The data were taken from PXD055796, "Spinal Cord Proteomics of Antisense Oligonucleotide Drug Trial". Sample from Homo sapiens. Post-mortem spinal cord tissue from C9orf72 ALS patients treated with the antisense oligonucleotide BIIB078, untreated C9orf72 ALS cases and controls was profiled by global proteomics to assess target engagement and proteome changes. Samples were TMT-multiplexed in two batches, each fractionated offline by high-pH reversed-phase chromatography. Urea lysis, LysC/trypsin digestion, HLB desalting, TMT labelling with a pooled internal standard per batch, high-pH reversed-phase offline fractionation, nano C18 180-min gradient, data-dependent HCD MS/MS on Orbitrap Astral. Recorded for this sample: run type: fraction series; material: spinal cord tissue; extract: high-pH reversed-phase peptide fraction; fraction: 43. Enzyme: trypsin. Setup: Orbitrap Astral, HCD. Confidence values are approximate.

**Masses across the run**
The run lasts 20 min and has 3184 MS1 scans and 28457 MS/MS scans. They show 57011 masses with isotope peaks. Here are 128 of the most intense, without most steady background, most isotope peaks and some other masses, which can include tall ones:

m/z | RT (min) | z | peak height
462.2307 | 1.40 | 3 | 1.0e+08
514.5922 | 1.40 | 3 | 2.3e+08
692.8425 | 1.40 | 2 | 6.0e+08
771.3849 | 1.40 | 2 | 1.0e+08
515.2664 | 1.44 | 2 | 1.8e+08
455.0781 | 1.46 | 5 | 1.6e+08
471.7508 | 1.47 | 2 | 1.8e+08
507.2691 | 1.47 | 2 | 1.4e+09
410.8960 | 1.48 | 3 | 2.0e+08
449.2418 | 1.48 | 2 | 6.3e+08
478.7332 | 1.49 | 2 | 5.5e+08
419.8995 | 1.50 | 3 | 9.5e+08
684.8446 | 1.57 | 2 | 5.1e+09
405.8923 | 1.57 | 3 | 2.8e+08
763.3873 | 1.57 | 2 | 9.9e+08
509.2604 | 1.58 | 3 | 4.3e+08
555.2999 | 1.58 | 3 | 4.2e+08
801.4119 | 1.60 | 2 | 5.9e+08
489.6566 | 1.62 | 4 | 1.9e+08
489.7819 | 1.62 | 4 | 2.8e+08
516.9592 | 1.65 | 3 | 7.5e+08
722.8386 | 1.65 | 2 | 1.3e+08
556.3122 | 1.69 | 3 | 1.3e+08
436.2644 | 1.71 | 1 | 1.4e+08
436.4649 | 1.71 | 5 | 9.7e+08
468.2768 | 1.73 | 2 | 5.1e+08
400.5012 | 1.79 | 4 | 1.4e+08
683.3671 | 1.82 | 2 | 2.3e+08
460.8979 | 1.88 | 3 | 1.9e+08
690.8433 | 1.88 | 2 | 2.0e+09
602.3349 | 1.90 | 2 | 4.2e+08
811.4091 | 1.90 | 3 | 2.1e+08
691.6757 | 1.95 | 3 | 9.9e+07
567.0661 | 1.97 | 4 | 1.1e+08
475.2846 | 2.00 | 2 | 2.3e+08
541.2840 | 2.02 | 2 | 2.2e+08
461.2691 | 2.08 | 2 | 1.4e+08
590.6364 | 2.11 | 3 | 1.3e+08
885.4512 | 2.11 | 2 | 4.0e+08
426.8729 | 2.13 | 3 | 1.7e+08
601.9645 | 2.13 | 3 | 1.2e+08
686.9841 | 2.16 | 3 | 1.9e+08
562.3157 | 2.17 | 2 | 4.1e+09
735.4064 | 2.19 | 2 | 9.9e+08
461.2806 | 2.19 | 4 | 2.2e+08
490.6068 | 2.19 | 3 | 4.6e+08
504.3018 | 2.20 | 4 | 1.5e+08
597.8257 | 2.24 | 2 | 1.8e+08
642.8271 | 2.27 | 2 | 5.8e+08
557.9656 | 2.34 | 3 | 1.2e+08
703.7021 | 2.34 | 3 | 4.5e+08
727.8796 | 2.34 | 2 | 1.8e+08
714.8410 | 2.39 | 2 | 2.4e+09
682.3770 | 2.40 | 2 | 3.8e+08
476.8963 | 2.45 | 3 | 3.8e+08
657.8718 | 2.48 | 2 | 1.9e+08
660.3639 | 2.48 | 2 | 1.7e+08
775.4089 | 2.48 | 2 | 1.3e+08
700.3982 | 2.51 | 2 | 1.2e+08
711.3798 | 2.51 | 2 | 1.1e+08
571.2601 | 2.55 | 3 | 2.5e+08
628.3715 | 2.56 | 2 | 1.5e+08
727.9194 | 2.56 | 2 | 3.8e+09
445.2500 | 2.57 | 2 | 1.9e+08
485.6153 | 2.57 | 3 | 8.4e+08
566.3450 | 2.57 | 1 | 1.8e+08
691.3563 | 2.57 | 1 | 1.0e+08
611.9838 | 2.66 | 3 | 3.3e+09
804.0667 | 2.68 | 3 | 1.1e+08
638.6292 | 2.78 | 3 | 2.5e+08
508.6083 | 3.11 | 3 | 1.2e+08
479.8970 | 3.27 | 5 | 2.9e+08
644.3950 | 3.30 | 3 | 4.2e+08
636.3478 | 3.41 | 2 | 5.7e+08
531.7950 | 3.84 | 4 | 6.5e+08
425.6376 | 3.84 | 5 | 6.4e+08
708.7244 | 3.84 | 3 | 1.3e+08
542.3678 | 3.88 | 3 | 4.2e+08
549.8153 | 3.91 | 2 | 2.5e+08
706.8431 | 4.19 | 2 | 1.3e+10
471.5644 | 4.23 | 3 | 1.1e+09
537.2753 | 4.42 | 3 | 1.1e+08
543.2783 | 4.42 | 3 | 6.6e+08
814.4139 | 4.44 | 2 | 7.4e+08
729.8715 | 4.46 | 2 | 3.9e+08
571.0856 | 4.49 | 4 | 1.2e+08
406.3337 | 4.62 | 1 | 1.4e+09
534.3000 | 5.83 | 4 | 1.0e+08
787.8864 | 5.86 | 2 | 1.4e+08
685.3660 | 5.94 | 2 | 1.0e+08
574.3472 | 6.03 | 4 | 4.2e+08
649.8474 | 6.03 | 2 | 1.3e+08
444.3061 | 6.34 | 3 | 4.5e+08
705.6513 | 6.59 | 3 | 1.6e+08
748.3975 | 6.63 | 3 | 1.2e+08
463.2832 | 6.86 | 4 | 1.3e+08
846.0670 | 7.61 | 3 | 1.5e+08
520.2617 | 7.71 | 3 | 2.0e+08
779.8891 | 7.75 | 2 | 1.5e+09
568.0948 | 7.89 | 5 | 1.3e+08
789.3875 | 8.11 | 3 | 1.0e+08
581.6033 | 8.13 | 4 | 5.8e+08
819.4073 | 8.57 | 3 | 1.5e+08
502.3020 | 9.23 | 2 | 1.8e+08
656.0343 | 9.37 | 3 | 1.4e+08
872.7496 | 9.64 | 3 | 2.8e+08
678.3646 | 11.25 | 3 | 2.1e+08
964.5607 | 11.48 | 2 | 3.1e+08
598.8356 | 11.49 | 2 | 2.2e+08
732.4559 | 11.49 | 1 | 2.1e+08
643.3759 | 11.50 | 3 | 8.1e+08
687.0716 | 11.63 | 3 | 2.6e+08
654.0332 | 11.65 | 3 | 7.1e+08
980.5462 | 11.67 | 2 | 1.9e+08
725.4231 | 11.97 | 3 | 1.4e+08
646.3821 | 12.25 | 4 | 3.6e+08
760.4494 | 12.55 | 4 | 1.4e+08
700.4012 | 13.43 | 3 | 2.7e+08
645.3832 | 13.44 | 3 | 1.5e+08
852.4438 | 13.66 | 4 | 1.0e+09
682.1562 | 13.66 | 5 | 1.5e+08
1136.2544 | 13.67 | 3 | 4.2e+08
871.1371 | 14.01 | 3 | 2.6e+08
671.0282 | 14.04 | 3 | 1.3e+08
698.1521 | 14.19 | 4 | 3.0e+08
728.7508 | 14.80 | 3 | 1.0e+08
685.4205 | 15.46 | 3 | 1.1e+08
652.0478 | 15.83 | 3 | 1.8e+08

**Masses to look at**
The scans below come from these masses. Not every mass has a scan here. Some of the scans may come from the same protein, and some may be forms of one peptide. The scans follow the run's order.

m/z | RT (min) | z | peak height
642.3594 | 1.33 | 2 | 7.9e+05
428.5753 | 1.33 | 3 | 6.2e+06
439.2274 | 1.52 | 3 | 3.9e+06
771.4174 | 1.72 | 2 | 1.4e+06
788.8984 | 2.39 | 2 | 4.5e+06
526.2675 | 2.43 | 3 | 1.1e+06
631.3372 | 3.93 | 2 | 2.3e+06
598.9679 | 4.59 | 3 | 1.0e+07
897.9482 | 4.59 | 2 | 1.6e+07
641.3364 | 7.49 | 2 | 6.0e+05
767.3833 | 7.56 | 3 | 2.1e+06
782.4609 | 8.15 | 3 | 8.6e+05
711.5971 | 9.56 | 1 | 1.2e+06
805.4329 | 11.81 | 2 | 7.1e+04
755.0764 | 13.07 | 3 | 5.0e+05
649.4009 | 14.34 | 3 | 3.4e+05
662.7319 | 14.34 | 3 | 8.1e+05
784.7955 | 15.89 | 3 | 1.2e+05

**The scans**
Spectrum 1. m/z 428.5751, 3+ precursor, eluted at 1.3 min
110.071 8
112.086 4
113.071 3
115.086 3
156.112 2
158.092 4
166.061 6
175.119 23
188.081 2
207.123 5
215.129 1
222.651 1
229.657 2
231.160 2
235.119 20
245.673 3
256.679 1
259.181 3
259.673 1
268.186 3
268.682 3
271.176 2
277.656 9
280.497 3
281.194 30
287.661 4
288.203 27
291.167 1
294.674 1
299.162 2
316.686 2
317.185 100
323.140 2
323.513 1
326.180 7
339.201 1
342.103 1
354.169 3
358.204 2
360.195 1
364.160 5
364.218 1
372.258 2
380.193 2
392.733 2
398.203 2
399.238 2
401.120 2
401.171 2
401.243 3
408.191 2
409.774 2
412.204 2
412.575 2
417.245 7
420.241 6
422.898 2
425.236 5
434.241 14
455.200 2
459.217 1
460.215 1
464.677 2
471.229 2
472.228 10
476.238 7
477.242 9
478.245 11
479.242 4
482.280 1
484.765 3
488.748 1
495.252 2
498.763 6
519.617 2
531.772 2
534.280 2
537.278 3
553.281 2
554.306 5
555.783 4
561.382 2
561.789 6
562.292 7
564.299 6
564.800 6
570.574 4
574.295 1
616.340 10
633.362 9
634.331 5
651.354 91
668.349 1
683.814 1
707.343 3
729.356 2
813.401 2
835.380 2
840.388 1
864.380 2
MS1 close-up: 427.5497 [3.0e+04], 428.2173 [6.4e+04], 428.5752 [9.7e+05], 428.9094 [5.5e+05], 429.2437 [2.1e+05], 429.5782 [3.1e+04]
Putative peptide: (+304.21)-RGDPHELR
Reliability: 99%
Close rivals: nothing close
Source protein: Electrogenic aspartate/glutamate antiporter SLC25A12, mitochondrial (SLC25A12, O75746)
Matched peaks:
- 110.071: imm(H)
- 112.086: imm(R-NH3)
- 158.092: y(1)-NH3
- 175.119: y(1)
- 207.123: internal PH-CO
- 231.160: b(1)^2
- 235.119: internal PH
- 259.673: b(2)^2
- 271.176: y(2)-NH3
- 277.656: y(4)^2
- 288.203: y(2)
- 317.185: b(3)^2
- 326.180: y(5)^2
- 364.160: internal PHE
- 380.193: internal HEL
- 399.238: y(3)-H2O
- 412.204: y(7)^2
- 417.245: y(3)
- 422.898: p-NH3^3
- 425.236: b(5)-H2O^2
- 434.241: b(5)^2
- 477.242: internal PHEL
- 498.763: b(6)^2
- 537.278: y(4)-NH3
- 554.306: y(4)
- 616.340: b(3)-NH3
- 633.362: b(3)
- 634.331: y(5)-NH3
- 651.354: y(5)

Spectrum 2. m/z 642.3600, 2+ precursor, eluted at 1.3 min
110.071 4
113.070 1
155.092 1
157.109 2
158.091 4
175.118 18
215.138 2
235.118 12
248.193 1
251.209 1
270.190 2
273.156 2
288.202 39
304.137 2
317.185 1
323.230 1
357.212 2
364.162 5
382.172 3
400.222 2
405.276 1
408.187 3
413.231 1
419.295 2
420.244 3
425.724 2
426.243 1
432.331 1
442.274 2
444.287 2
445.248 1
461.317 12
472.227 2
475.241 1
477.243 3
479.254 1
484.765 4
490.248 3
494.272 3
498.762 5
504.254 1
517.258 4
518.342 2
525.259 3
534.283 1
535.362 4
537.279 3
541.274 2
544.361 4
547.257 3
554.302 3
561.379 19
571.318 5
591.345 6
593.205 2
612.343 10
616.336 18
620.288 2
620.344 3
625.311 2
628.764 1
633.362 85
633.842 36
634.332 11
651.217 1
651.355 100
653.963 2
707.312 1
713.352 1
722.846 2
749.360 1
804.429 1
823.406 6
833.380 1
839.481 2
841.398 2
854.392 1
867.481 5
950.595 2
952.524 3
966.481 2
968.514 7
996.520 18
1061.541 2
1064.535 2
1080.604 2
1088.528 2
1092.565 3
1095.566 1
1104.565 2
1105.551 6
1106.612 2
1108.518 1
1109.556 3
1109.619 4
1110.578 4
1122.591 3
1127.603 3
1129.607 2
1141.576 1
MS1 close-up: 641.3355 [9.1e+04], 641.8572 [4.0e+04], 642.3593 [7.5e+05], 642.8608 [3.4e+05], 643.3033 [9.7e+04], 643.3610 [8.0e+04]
Same neutral mass as scan 1, in a different charge state and at about the same time. Shared peaks include that scan's b(3), b(6)^2, y(1), y(2), y(4) and y(5).
Putative peptide: (+304.21)-RGDPHELR
Reliability: 99%
Close rivals: nothing close
Source protein: Electrogenic aspartate/glutamate antiporter SLC25A12, mitochondrial (SLC25A12, O75746)
Matched peaks:
- 110.071: imm(H)
- 157.109: y(1)-H2O
- 158.091: y(1)-NH3
- 175.118: y(1)
- 235.118: internal PH
- 270.190: y(2)-H2O
- 288.202: y(2)
- 364.162: internal PHE
- 400.222: y(3)-NH3
- 425.724: b(5)-NH3^2
- 461.317: b(1)
- 477.243: internal PHEL
- 490.248: b(6)-NH3^2
- 498.762: b(6)^2
- 518.342: b(2)
- 537.279: y(4)-NH3
- 554.302: y(4)
- 616.336: b(3)-NH3
- 633.362: b(3)
- 633.842: p-NH3^2
- 634.332: y(5)-NH3
- 651.355: y(5)
- 749.360: y(6)-NH3
- 823.406: y(7)
- 839.481: a(5)
- 867.481: b(5)
- 996.520: b(6)
- 1092.565: b(7)-NH3
- 1109.619: b(7)

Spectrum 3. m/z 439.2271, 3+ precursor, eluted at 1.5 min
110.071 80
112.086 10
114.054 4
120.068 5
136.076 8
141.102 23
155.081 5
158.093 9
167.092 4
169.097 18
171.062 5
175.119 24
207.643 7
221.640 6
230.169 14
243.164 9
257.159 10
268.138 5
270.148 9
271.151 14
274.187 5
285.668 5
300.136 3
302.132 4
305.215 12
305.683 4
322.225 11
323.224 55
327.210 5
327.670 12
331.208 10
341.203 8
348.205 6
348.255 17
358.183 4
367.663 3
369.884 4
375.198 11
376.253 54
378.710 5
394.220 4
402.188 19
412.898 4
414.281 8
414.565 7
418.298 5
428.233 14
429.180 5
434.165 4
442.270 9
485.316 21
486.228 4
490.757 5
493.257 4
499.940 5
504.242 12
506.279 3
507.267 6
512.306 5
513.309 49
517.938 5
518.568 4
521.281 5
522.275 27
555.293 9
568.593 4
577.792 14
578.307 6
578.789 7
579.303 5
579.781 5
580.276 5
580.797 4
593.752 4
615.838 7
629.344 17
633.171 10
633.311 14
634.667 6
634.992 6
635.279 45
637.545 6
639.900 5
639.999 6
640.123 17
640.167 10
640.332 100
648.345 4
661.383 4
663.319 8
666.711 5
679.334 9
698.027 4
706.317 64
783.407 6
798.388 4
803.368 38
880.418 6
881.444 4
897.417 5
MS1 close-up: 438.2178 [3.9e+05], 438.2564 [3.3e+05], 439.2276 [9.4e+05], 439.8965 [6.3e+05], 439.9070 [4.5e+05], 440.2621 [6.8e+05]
Putative peptide: (+304.21)-AHPAMEAER
Reliability: 99%
Close rivals: nothing close
Source protein: UBA-like domain-containing protein 1 (UBALD1, Q8TB05)
Matched peaks:
- 110.071: imm(H)
- 112.086: imm(R-NH3)
- 158.093: y(1)-NH3
- 175.119: y(1)
- 257.159: b(2)^2
- 300.136: internal PAM
- 305.215: tag ion
- 305.683: b(3)^2
- 341.203: b(4)^2
- 348.255: a(1)
- 375.198: y(3)
- 376.253: b(1)
- 402.188: y(7)^2
- 429.180: internal PAME
- 485.316: a(2)
- 486.228: y(4)-H2O
- 504.242: y(4)
- 513.309: b(2)
- 635.279: y(5)
- 706.317: y(6)
- 803.368: y(7)

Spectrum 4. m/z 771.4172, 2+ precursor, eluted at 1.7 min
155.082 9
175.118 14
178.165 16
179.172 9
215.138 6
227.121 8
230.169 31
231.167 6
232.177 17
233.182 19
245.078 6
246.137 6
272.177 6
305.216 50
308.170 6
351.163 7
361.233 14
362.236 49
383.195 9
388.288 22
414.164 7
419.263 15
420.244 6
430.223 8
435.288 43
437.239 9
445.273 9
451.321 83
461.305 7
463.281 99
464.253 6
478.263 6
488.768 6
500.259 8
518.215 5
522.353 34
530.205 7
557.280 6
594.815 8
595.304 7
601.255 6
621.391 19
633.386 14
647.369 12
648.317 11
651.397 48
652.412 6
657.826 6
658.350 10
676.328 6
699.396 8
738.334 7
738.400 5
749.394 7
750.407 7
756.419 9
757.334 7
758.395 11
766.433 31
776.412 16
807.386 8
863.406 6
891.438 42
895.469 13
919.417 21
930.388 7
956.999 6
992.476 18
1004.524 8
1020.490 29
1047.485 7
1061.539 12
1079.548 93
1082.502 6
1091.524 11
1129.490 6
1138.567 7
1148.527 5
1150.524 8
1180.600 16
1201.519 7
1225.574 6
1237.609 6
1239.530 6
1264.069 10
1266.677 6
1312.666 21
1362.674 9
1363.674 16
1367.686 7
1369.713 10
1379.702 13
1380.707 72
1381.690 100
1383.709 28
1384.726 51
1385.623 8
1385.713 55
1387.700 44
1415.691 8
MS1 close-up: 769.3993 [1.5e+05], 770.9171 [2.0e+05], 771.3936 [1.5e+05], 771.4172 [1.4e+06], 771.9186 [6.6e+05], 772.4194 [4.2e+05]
Putative peptide: (+304.21)-GTPSEDEAK(+304.21)
Reliability: 99%
Close rivals: nothing close
Source protein: Synapsin-3 (SYN3, O14994)
Matched peaks:
- 305.216: tag ion
- 362.236: b(1)
- 435.288: a(2)
- 445.273: b(2)-H2O
- 451.321: y(1)
- 463.281: b(2)
- 522.353: y(2)
- 633.386: y(3)-H2O
- 647.369: b(4)
- 651.397: y(3)
- 749.394: y(4)-NH3
- 758.395: b(5)-H2O
- 766.433: y(4)
- 776.412: b(5)
- 891.438: b(6)
- 895.469: y(5)
- 1020.490: b(7)
- 1061.539: y(7)-H2O
- 1079.548: y(7)
- 1091.524: b(8)
- 1180.600: y(8)

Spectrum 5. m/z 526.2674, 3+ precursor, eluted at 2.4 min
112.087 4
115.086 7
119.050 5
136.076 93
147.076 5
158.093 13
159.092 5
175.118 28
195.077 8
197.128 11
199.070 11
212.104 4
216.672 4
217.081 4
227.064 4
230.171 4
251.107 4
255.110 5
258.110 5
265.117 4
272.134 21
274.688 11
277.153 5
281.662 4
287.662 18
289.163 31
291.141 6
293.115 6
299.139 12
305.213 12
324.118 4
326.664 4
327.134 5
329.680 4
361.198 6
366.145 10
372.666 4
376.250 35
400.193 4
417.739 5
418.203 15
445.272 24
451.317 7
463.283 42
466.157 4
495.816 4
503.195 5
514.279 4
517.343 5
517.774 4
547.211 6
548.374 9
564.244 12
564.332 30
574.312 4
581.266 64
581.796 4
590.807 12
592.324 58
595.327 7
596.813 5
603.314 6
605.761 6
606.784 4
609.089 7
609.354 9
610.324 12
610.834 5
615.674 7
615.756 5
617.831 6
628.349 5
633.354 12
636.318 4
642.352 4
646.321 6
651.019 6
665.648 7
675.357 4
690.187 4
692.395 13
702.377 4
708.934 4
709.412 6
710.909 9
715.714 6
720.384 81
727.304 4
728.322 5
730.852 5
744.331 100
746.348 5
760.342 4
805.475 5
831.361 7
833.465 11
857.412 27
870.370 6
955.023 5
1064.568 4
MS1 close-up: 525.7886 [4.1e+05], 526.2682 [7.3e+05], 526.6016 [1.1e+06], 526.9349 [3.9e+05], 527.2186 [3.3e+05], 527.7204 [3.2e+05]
Putative peptide: (+304.21)-ASEQIYYENR
Reliability: 99%
Close rivals: nothing close
Source protein: Anthrax toxin receptor 1 (ANTXR1, Q9H6X2)
Matched peaks:
- 112.087: imm(R-NH3)
- 136.076: imm(Y)
- 158.093: y(1)-NH3
- 175.118: y(1)
- 199.070: internal SE-H2O
- 217.081: internal SE
- 258.110: internal EQ
- 265.117: internal YE-CO
- 272.134: y(2)-NH3
- 277.153: internal IY
- 289.163: y(2)
- 291.141: y(4)^2
- 293.115: internal YE
- 299.139: internal YY-CO
- 305.213: tag ion
- 327.134: internal YY
- 372.666: y(5)^2
- 376.250: b(1)
- 400.193: y(3)-H2O
- 418.203: y(3)
- 445.272: b(2)-H2O
- 463.283: b(2)
- 564.244: y(4)-NH3
- 564.332: a(3)
- 574.312: b(3)-H2O
- 581.266: y(4)
- 592.324: b(3)
- 702.377: b(4)-H2O
- 720.384: b(4)
- 727.304: y(5)-NH3
- 744.331: y(5)
- 805.475: a(5)
- 833.465: b(5)
- 857.412: y(6)

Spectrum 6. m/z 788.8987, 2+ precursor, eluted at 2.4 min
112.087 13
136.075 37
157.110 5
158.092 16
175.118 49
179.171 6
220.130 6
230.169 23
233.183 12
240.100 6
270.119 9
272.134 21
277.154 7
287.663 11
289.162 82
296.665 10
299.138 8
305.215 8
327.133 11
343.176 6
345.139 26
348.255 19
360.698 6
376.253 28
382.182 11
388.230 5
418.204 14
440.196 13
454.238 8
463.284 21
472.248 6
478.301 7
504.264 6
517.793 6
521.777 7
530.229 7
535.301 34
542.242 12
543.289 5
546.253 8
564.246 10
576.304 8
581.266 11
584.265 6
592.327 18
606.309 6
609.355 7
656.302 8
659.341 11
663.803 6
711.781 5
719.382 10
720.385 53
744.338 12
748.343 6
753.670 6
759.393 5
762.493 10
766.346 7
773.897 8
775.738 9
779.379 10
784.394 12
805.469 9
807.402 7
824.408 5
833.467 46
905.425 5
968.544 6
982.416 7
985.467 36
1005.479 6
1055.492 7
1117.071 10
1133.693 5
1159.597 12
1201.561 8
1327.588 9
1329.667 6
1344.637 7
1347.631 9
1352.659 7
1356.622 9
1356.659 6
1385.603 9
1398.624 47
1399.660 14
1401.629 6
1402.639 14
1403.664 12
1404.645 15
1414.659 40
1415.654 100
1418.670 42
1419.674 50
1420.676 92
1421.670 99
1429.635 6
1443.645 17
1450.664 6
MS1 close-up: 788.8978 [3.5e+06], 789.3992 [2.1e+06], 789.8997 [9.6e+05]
Same neutral mass as scan 5, in a different charge state and at about the same time. Shared peaks include scan 5's b(3), b(4), b(5), y(1), y(2), y(3), y(4) and y(5).
Putative peptide: (+304.21)-ASEQIYYENR
Reliability: 99%
Close rivals: nothing close
Source protein: Anthrax toxin receptor 1 (ANTXR1, Q9H6X2)
Matched peaks:
- 112.087: imm(R-NH3)
- 136.075: imm(Y)
- 157.110: y(1)-H2O
- 158.092: y(1)-NH3
- 175.118: y(1)
- 272.134: y(2)-NH3
- 289.162: y(2)
- 305.215: tag ion
- 327.133: internal SEQ-H2O
- 345.139: internal SEQ
- 348.255: a(1)
- 376.253: b(1)
- 418.204: y(3)
- 463.284: b(2)
- 564.246: y(4)-NH3
- 581.266: y(4)
- 592.327: b(3)
- 720.385: b(4)
- 744.338: y(5)
- 805.469: a(5)
- 833.467: b(5)
- 985.467: y(7)
- 1159.597: b(7)
- 1201.561: y(9)

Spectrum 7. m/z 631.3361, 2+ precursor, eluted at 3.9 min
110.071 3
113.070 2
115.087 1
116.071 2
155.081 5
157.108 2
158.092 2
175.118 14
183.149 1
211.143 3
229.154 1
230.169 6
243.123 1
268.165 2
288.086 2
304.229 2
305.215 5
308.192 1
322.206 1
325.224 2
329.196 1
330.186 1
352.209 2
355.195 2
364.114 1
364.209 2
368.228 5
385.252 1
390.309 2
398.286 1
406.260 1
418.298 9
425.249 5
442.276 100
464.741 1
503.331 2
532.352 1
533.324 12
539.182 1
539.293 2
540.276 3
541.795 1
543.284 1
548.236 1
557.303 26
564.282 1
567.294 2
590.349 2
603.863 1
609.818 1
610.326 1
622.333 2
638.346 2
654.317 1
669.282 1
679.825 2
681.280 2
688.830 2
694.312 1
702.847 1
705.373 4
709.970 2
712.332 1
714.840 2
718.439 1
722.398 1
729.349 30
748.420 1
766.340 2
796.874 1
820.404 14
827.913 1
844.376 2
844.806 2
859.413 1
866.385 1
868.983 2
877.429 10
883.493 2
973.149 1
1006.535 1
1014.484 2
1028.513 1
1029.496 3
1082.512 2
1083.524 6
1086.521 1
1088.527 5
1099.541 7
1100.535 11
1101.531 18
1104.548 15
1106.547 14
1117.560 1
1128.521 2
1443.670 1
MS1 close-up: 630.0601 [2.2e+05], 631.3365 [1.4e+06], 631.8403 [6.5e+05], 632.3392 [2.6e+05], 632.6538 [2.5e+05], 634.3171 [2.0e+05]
Putative peptide: (+304.21)-LDGDDGPLR
Reliability: 99%
Close rivals: nothing close
Source protein: Copine-6 (CPNE6, O95741)
Matched peaks:
- 155.081: internal GP
- 157.108: y(1)-H2O
- 158.092: y(1)-NH3
- 175.118: y(1)
- 183.149: internal PL-CO
- 211.143: internal PL
- 268.165: internal GPL
- 305.215: tag ion
- 368.228: y(3)-NH3
- 385.252: y(3)
- 390.309: a(1)
- 418.298: b(1)
- 425.249: y(4)-NH3
- 442.276: y(4)
- 533.324: b(2)
- 539.293: y(5)-H2O
- 540.276: y(5)-NH3
- 557.303: y(5)
- 590.349: b(3)
- 622.333: p-H2O^2
- 654.317: y(6)-H2O
- 705.373: b(4)
- 712.332: y(7)-NH3
- 729.349: y(7)
- 820.404: b(5)
- 844.376: y(8)
- 859.413: b(6)-H2O
- 877.429: b(6)

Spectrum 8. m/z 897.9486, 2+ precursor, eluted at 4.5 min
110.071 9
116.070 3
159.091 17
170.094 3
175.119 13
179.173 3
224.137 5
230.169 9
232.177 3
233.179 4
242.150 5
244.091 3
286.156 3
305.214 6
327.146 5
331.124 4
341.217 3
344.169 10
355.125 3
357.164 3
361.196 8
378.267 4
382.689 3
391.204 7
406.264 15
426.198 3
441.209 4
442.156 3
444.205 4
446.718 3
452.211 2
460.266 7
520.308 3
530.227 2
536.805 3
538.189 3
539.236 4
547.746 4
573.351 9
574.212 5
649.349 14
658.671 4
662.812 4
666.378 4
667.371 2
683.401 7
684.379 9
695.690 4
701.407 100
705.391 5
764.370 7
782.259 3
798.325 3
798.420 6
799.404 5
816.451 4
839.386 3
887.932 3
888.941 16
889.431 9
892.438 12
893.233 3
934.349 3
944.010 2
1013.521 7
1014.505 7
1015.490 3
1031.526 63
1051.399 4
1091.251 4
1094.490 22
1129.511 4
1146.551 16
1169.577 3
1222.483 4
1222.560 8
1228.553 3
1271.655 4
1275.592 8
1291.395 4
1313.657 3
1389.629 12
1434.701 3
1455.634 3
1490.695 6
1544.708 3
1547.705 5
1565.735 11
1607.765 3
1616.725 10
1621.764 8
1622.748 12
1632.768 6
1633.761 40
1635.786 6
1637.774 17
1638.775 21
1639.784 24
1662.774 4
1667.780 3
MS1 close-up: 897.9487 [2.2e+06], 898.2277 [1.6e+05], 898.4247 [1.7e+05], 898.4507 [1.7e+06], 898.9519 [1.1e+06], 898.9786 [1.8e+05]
Putative peptide: (+304.21)-TNEDQSDQLVWR
Reliability: 99%
Close rivals: nothing close
Source protein: Copine-6 (CPNE6, O95741)
Matched peaks:
- 159.091: imm(W)
- 175.119: y(1)
- 242.150: internal QL
- 244.091: internal NE
- 286.156: internal VW
- 305.214: tag ion
- 331.124: internal DQS
- 341.217: internal QLV
- 344.169: y(2)-NH3
- 361.196: y(2)
- 378.267: a(1)
- 406.264: b(1)
- 444.205: internal SDQL
- 460.266: y(3)
- 520.308: b(2)
- 573.351: y(4)
- 649.349: b(3)
- 684.379: y(5)-NH3
- 701.407: y(5)
- 764.370: b(4)
- 798.420: y(6)-H2O
- 799.404: y(6)-NH3
- 816.451: y(6)
- 888.941: p-H2O^2
- 889.431: p-NH3^2
- 892.438: b(5)
- 1013.521: y(8)-H2O
- 1014.505: y(8)-NH3
- 1031.526: y(8)
- 1094.490: b(7)
- 1129.511: y(9)-NH3
- 1146.551: y(9)
- 1222.560: b(8)
- 1275.592: y(10)
- 1389.629: y(11)
- 1434.701: b(10)

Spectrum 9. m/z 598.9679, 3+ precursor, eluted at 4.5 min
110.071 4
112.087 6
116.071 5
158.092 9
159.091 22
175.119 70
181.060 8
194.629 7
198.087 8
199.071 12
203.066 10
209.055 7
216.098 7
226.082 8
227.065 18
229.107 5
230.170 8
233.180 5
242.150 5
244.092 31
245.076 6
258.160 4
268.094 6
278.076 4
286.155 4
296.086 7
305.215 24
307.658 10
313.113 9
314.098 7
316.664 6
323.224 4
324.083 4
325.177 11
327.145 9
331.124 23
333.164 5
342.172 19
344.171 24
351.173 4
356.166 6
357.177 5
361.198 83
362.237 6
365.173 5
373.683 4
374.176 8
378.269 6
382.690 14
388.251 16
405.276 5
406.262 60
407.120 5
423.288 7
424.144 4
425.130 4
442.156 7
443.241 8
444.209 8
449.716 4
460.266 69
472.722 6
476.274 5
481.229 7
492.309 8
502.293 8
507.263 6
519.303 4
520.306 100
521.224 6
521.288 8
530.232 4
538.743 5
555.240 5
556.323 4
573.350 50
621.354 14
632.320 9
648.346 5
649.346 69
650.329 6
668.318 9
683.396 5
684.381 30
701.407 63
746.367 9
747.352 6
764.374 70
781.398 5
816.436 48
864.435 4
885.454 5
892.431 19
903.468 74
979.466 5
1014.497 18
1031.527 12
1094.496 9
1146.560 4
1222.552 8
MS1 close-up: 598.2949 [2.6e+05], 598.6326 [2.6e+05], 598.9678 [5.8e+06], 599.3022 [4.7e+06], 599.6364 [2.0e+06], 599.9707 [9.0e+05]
The same neutral mass as scan 8, in a different charge state and at about the same time. Recurring here: that scan's y(1), y(2), y(3), y(4), y(5), y(6), y(8) and y(9).
Putative peptide: (+304.21)-TNEDQSDQLVWR
Reliability: 99%
Close rivals: nothing close
Source protein: Copine-6 (CPNE6, O95741)
Matched peaks:
- 112.087: imm(R-NH3)
- 158.092: y(1)-NH3
- 159.091: imm(W)
- 175.119: y(1)
- 198.087: internal QS-H2O
- 203.066: internal SD
- 216.098: internal QS
- 226.082: internal NE-H2O
- 227.065: internal ED-H2O
- 242.150: internal QL
- 244.092: internal NE
- 245.076: internal ED
- 258.160: internal VW-CO
- 286.155: internal VW
- 305.215: tag ion
- 313.113: internal DQS-H2O
- 331.124: internal DQS
- 344.171: y(2)-NH3
- 357.177: internal DQL
- 361.198: y(2)
- 378.269: a(1)
- 406.262: b(1)
- 443.241: y(3)-NH3
- 444.209: internal SDQL
- 460.266: y(3)
- 492.309: a(2)
- 502.293: b(2)-H2O
- 507.263: y(8)-H2O^2
- 520.306: b(2)
- 556.323: y(4)-NH3
- 573.350: y(4)
- 621.354: a(3)
- 632.320: b(3)-NH3
- 649.346: b(3)
- 684.381: y(5)-NH3
- 701.407: y(5)
- 746.367: b(4)-H2O
- 747.352: b(4)-NH3
- 764.374: b(4)
- 816.436: y(6)
- 864.435: a(5)
- 885.454: y(7)-H2O
- 892.431: b(5)
- 903.468: y(7)
- 979.466: b(6)
- 1014.497: y(8)-NH3
- 1031.527: y(8)
- 1094.496: b(7)
- 1146.560: y(9)
- 1222.552: b(8)

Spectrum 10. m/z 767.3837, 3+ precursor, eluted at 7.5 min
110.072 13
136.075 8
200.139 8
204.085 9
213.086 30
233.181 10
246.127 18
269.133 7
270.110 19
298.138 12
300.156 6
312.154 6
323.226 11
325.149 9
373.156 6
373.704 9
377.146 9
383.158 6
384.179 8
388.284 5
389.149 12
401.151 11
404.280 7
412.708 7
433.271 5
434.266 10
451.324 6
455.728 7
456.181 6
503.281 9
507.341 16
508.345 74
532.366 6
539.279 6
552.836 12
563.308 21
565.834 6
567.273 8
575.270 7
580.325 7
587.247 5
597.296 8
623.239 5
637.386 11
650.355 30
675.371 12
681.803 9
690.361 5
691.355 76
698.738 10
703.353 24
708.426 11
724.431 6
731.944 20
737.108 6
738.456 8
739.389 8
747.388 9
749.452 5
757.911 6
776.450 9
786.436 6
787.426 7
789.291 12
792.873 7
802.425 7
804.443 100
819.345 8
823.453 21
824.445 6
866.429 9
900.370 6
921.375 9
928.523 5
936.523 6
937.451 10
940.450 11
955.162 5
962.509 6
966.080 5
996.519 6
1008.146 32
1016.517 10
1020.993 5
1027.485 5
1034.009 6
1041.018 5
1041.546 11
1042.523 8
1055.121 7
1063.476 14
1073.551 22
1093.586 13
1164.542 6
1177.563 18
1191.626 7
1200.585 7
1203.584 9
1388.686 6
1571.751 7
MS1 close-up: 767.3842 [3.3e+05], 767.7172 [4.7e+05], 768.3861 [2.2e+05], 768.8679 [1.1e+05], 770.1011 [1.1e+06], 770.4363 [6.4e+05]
Putative peptide: (+304.21)-EEQIPDGMC(+57.02)IDAEGK(+304.21)
Reliability: 99%
Close rivals: nothing close
Source protein: Regucalcin (RGN, Q15493)
Matched peaks:
- 270.110: internal PDG
- 300.156: internal IDA
- 389.149: internal C(+57.02)ID
- 401.151: internal PDGM
- 434.266: b(1)
- 451.324: y(1)
- 508.345: y(2)
- 563.308: b(2)
- 637.386: y(3)
- 691.355: b(3)
- 708.426: y(4)
- 776.450: a(4)
- 786.436: b(4)-H2O
- 787.426: b(4)-NH3
- 804.443: b(4)
- 823.453: y(5)
- 936.523: y(6)
- 1016.517: b(6)
- 1073.551: b(7)

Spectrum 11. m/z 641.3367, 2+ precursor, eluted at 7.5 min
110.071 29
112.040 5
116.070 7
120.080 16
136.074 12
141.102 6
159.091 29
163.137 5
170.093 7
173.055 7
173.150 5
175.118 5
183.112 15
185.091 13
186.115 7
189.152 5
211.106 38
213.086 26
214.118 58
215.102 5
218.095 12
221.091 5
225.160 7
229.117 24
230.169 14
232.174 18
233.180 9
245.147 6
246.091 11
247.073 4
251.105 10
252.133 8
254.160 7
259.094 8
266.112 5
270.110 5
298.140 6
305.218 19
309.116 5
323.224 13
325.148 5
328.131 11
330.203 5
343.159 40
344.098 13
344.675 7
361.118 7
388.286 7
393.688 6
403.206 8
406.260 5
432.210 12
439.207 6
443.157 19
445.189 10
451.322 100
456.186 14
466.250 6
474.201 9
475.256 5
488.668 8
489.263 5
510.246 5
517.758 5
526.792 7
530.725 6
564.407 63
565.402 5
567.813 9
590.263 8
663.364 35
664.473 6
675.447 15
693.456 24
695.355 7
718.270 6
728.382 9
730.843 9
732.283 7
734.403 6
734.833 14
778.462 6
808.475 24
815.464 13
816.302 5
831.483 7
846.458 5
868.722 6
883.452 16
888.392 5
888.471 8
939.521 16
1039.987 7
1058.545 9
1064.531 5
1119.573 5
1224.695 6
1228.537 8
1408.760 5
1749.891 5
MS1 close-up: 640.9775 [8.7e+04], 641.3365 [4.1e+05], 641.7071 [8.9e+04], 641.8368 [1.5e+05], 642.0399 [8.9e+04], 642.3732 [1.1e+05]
Putative peptide: (+42.01)-SVNMDELK(+304.21)
Reliability: 99%
Close rivals: nothing close
Source protein: UBA-like domain-containing protein 1 (UBALD1, Q8TB05)
Matched peaks:
- 211.106: b(2)-H2O
- 229.117: b(2)
- 325.148: b(3)-H2O
- 343.159: b(3)
- 361.118: internal NMD
- 451.322: y(1)
- 456.186: b(4)-H2O
- 474.201: b(4)
- 564.407: y(2)
- 567.813: y(7)-H2O^2
- 675.447: y(3)-H2O
- 693.456: y(3)
- 718.270: b(6)
- 808.475: y(4)
- 939.521: y(5)

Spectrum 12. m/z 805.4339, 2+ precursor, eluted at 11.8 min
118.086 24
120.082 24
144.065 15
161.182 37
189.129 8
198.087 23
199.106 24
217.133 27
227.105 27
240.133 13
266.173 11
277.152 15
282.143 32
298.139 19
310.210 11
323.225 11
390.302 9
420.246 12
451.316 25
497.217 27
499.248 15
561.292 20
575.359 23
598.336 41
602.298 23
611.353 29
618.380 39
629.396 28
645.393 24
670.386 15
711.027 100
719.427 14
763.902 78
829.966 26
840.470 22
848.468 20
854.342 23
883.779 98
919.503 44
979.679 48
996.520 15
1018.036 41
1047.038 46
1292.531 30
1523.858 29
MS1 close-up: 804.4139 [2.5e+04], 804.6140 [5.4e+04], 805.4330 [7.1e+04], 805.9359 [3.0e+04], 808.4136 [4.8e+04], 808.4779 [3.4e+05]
Putative peptide: (+304.21)-DVVTEAIYPEAV
Reliability: 80%
Close rivals: nothing close
Source protein: Serine/threonine-protein phosphatase 2A 56 kDa regulatory subunit delta isoform (PPP2R5D, Q14738), if the peptide is right
Matched peaks:
- 118.086: y(1)
- 420.246: b(1)
- 618.380: b(3)
- 719.427: b(4)
- 848.468: b(5)
- 919.503: b(6)

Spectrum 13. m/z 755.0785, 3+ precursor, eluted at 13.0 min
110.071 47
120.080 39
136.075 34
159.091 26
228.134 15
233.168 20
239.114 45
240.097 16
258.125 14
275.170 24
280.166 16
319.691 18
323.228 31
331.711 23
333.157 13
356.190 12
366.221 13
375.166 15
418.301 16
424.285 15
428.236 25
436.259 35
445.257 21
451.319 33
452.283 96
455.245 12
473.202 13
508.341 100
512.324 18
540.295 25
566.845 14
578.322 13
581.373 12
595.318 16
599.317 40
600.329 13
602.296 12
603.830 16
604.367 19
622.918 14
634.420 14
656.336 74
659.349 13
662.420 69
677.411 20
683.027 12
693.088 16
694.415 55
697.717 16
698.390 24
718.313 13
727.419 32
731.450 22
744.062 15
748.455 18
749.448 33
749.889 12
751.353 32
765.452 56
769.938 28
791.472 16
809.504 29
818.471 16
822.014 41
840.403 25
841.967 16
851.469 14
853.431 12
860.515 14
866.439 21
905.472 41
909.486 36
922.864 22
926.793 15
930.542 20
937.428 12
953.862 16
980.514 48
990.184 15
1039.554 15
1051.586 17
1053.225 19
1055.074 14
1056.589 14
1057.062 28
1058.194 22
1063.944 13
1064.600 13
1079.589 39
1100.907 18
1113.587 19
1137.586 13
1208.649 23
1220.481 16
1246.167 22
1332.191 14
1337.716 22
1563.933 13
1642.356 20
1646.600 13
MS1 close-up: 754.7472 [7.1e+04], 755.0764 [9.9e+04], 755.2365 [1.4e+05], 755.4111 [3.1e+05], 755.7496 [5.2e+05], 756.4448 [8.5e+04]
Putative peptide: (+304.21)-FPLSC(+57.02)AVQQYAWGK(+304.21)
Reliability: 99%
Close rivals: nothing close
Source protein: Mannose-6-phosphate isomerase (MPI, P34949)
Matched peaks:
- 120.080: imm(F)
- 136.075: imm(Y)
- 159.091: imm(W)
- 356.190: internal VQQ
- 424.285: a(1)
- 451.319: y(1)
- 452.283: b(1)
- 508.341: y(2)
- 634.420: a(3)
- 662.420: b(3)
- 694.415: y(3)
- 731.450: b(4)-H2O
- 749.448: b(4)
- 765.452: y(4)
- 909.486: b(5)
- 980.514: b(6)
- 1039.554: y(6)-NH3
- 1051.586: a(7)
- 1056.589: y(6)
- 1079.589: b(7)
- 1337.716: y(9)-NH3

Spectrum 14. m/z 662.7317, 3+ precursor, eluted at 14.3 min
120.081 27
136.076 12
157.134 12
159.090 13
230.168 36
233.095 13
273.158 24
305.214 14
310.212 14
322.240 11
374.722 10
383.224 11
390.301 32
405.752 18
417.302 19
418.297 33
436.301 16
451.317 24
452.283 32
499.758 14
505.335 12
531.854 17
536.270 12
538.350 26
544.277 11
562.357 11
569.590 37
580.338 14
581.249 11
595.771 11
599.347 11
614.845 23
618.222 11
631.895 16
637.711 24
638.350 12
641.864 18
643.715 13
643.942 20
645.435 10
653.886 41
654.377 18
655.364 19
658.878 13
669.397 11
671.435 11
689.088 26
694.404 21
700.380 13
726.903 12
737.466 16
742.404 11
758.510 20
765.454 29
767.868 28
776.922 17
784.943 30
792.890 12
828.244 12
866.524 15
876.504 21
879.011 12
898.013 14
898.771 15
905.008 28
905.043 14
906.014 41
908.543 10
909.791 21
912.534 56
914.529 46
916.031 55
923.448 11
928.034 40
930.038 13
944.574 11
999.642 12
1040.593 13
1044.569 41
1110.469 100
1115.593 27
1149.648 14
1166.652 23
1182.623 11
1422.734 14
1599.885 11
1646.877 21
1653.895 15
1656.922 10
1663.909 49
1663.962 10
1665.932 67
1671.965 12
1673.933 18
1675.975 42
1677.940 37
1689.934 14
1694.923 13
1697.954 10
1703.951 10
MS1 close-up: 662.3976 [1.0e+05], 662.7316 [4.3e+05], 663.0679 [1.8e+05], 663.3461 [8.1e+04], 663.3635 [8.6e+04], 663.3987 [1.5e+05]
Putative peptide: (+304.21)-IVQLLAGVADQTK(+304.21) and a sodium ion in place of a proton (+21.982 Da), position not fixed by the fragments
Reliability: 30%
Close rivals: nothing close
Source protein: Electrogenic aspartate/glutamate antiporter SLC25A12, mitochondrial (SLC25A12, O75746), if the peptide is right
Matched peaks:
- 305.214: tag ion
- 390.301: a(1)
- 418.297: b(1)
- 451.317: y(1)
- 614.845: y(9)^2
- 645.435: b(3)
- 726.903: y(11)-NH3^2
- 758.510: b(4)
- 784.943: y(12)^2
- 999.642: b(7)
- 1044.569: y(7)
- 1115.593: y(8)

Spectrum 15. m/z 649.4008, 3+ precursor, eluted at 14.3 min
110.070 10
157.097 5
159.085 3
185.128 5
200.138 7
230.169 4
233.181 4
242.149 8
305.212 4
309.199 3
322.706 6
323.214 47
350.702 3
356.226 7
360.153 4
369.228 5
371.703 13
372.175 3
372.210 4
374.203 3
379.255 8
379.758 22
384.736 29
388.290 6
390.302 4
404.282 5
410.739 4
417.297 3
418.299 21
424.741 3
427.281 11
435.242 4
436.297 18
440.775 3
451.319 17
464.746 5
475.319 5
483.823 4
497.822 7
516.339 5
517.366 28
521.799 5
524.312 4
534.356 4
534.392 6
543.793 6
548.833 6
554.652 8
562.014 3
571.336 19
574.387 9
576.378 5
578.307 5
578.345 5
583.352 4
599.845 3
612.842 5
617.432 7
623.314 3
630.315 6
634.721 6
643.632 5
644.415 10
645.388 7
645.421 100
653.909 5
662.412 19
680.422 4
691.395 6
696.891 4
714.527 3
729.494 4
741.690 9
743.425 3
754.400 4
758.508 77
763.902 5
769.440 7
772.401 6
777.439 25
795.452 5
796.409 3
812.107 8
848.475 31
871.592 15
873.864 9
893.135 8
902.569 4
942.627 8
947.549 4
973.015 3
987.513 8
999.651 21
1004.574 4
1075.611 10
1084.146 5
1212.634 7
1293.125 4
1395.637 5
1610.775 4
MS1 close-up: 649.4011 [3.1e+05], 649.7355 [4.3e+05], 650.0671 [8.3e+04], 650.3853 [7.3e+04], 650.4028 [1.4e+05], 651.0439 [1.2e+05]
Putative peptide: unidentified

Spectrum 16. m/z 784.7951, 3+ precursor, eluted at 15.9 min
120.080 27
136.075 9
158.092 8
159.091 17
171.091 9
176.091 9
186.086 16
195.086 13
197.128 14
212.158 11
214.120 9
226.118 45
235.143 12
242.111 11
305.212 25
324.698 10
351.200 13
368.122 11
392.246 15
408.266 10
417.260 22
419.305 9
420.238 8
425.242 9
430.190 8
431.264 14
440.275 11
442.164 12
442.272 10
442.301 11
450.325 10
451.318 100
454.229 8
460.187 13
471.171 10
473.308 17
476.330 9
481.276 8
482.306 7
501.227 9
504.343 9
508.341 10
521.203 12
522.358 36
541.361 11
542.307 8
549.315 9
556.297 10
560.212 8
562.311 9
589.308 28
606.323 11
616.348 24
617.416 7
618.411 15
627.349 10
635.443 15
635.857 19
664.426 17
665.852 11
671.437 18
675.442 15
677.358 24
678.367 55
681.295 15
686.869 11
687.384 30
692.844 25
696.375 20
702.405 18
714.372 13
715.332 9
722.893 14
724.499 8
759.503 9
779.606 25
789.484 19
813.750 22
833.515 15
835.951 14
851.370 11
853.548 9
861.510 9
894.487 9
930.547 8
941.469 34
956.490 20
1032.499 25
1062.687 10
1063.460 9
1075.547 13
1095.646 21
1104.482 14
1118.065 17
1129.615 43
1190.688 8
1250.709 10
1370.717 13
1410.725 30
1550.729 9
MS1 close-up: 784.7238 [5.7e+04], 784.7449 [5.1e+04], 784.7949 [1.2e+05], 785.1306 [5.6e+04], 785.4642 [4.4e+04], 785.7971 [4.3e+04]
Putative peptide: (+304.21)-SLLGWSDGGITALIAAAK(+304.21)
Reliability: 90%
Close rivals: nothing close
Source protein: Serine hydrolase BPHL (BPHL, Q86WA6)
Matched peaks:
- 159.091: imm(W)
- 305.212: tag ion
- 392.246: b(1)
- 451.318: y(1)
- 504.343: y(2)-H2O
- 522.358: y(2)
- 618.411: b(3)
- 664.426: y(4)
- 675.442: b(4)
- 833.515: a(5)
- 861.510: b(5)
- 930.547: b(6)-H2O
- 1062.687: y(8)

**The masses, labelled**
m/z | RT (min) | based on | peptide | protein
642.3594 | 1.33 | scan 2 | (+304.21)-RGDPHELR | SLC25A12
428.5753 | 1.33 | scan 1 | (+304.21)-RGDPHELR | SLC25A12
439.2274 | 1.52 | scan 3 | (+304.21)-AHPAMEAER | UBALD1
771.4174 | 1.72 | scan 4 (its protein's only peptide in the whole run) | (+304.21)-GTPSEDEAK(+304.21) | SYN3 (rests on one peptide)
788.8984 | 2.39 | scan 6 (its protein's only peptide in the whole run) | (+304.21)-ASEQIYYENR | ANTXR1 (rests on one peptide)
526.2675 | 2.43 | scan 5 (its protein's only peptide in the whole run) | (+304.21)-ASEQIYYENR | ANTXR1 (rests on one peptide)
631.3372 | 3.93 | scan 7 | (+304.21)-LDGDDGPLR | CPNE6
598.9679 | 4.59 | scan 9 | (+304.21)-TNEDQSDQLVWR | CPNE6
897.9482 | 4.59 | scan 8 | (+304.21)-TNEDQSDQLVWR | CPNE6
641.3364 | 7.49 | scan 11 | (+42.01)-SVNMDELK(+304.21) | UBALD1
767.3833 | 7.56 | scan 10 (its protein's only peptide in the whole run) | (+304.21)-EEQIPDGMC(+57.02)IDAEGK(+304.21) | RGN (rests on one peptide)
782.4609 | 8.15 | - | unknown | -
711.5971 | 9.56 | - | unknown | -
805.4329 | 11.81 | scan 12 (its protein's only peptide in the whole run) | (+304.21)-DVVTEAIYPEAV (uncertain) | PPP2R5D, if the peptide is right (rests on one peptide)
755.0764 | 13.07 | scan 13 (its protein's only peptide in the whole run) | (+304.21)-FPLSC(+57.02)AVQQYAWGK(+304.21) | MPI (rests on one peptide)
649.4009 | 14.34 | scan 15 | unknown | -
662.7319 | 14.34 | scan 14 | (+304.21)-IVQLLAGVADQTK(+304.21) plus a sodium ion in place of a proton (+21.982 Da), site not determined (only a guess) | SLC25A12, if the peptide is right
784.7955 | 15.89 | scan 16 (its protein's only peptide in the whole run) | (+304.21)-SLLGWSDGGITALIAAAK(+304.21) | BPHL (rests on one peptide)

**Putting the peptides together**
- Scans 3 and 11: 2 peptides of UBA-like domain-containing protein 1 (UBALD1, Q8TB05). These scans cover residues 2-9 and 169-177 of its 177 residues.
- Scans 7, 8 and 9: 2 peptides of Copine-6 (CPNE6, O95741). These scans cover residues 181-192 and 482-490 of its 557 residues.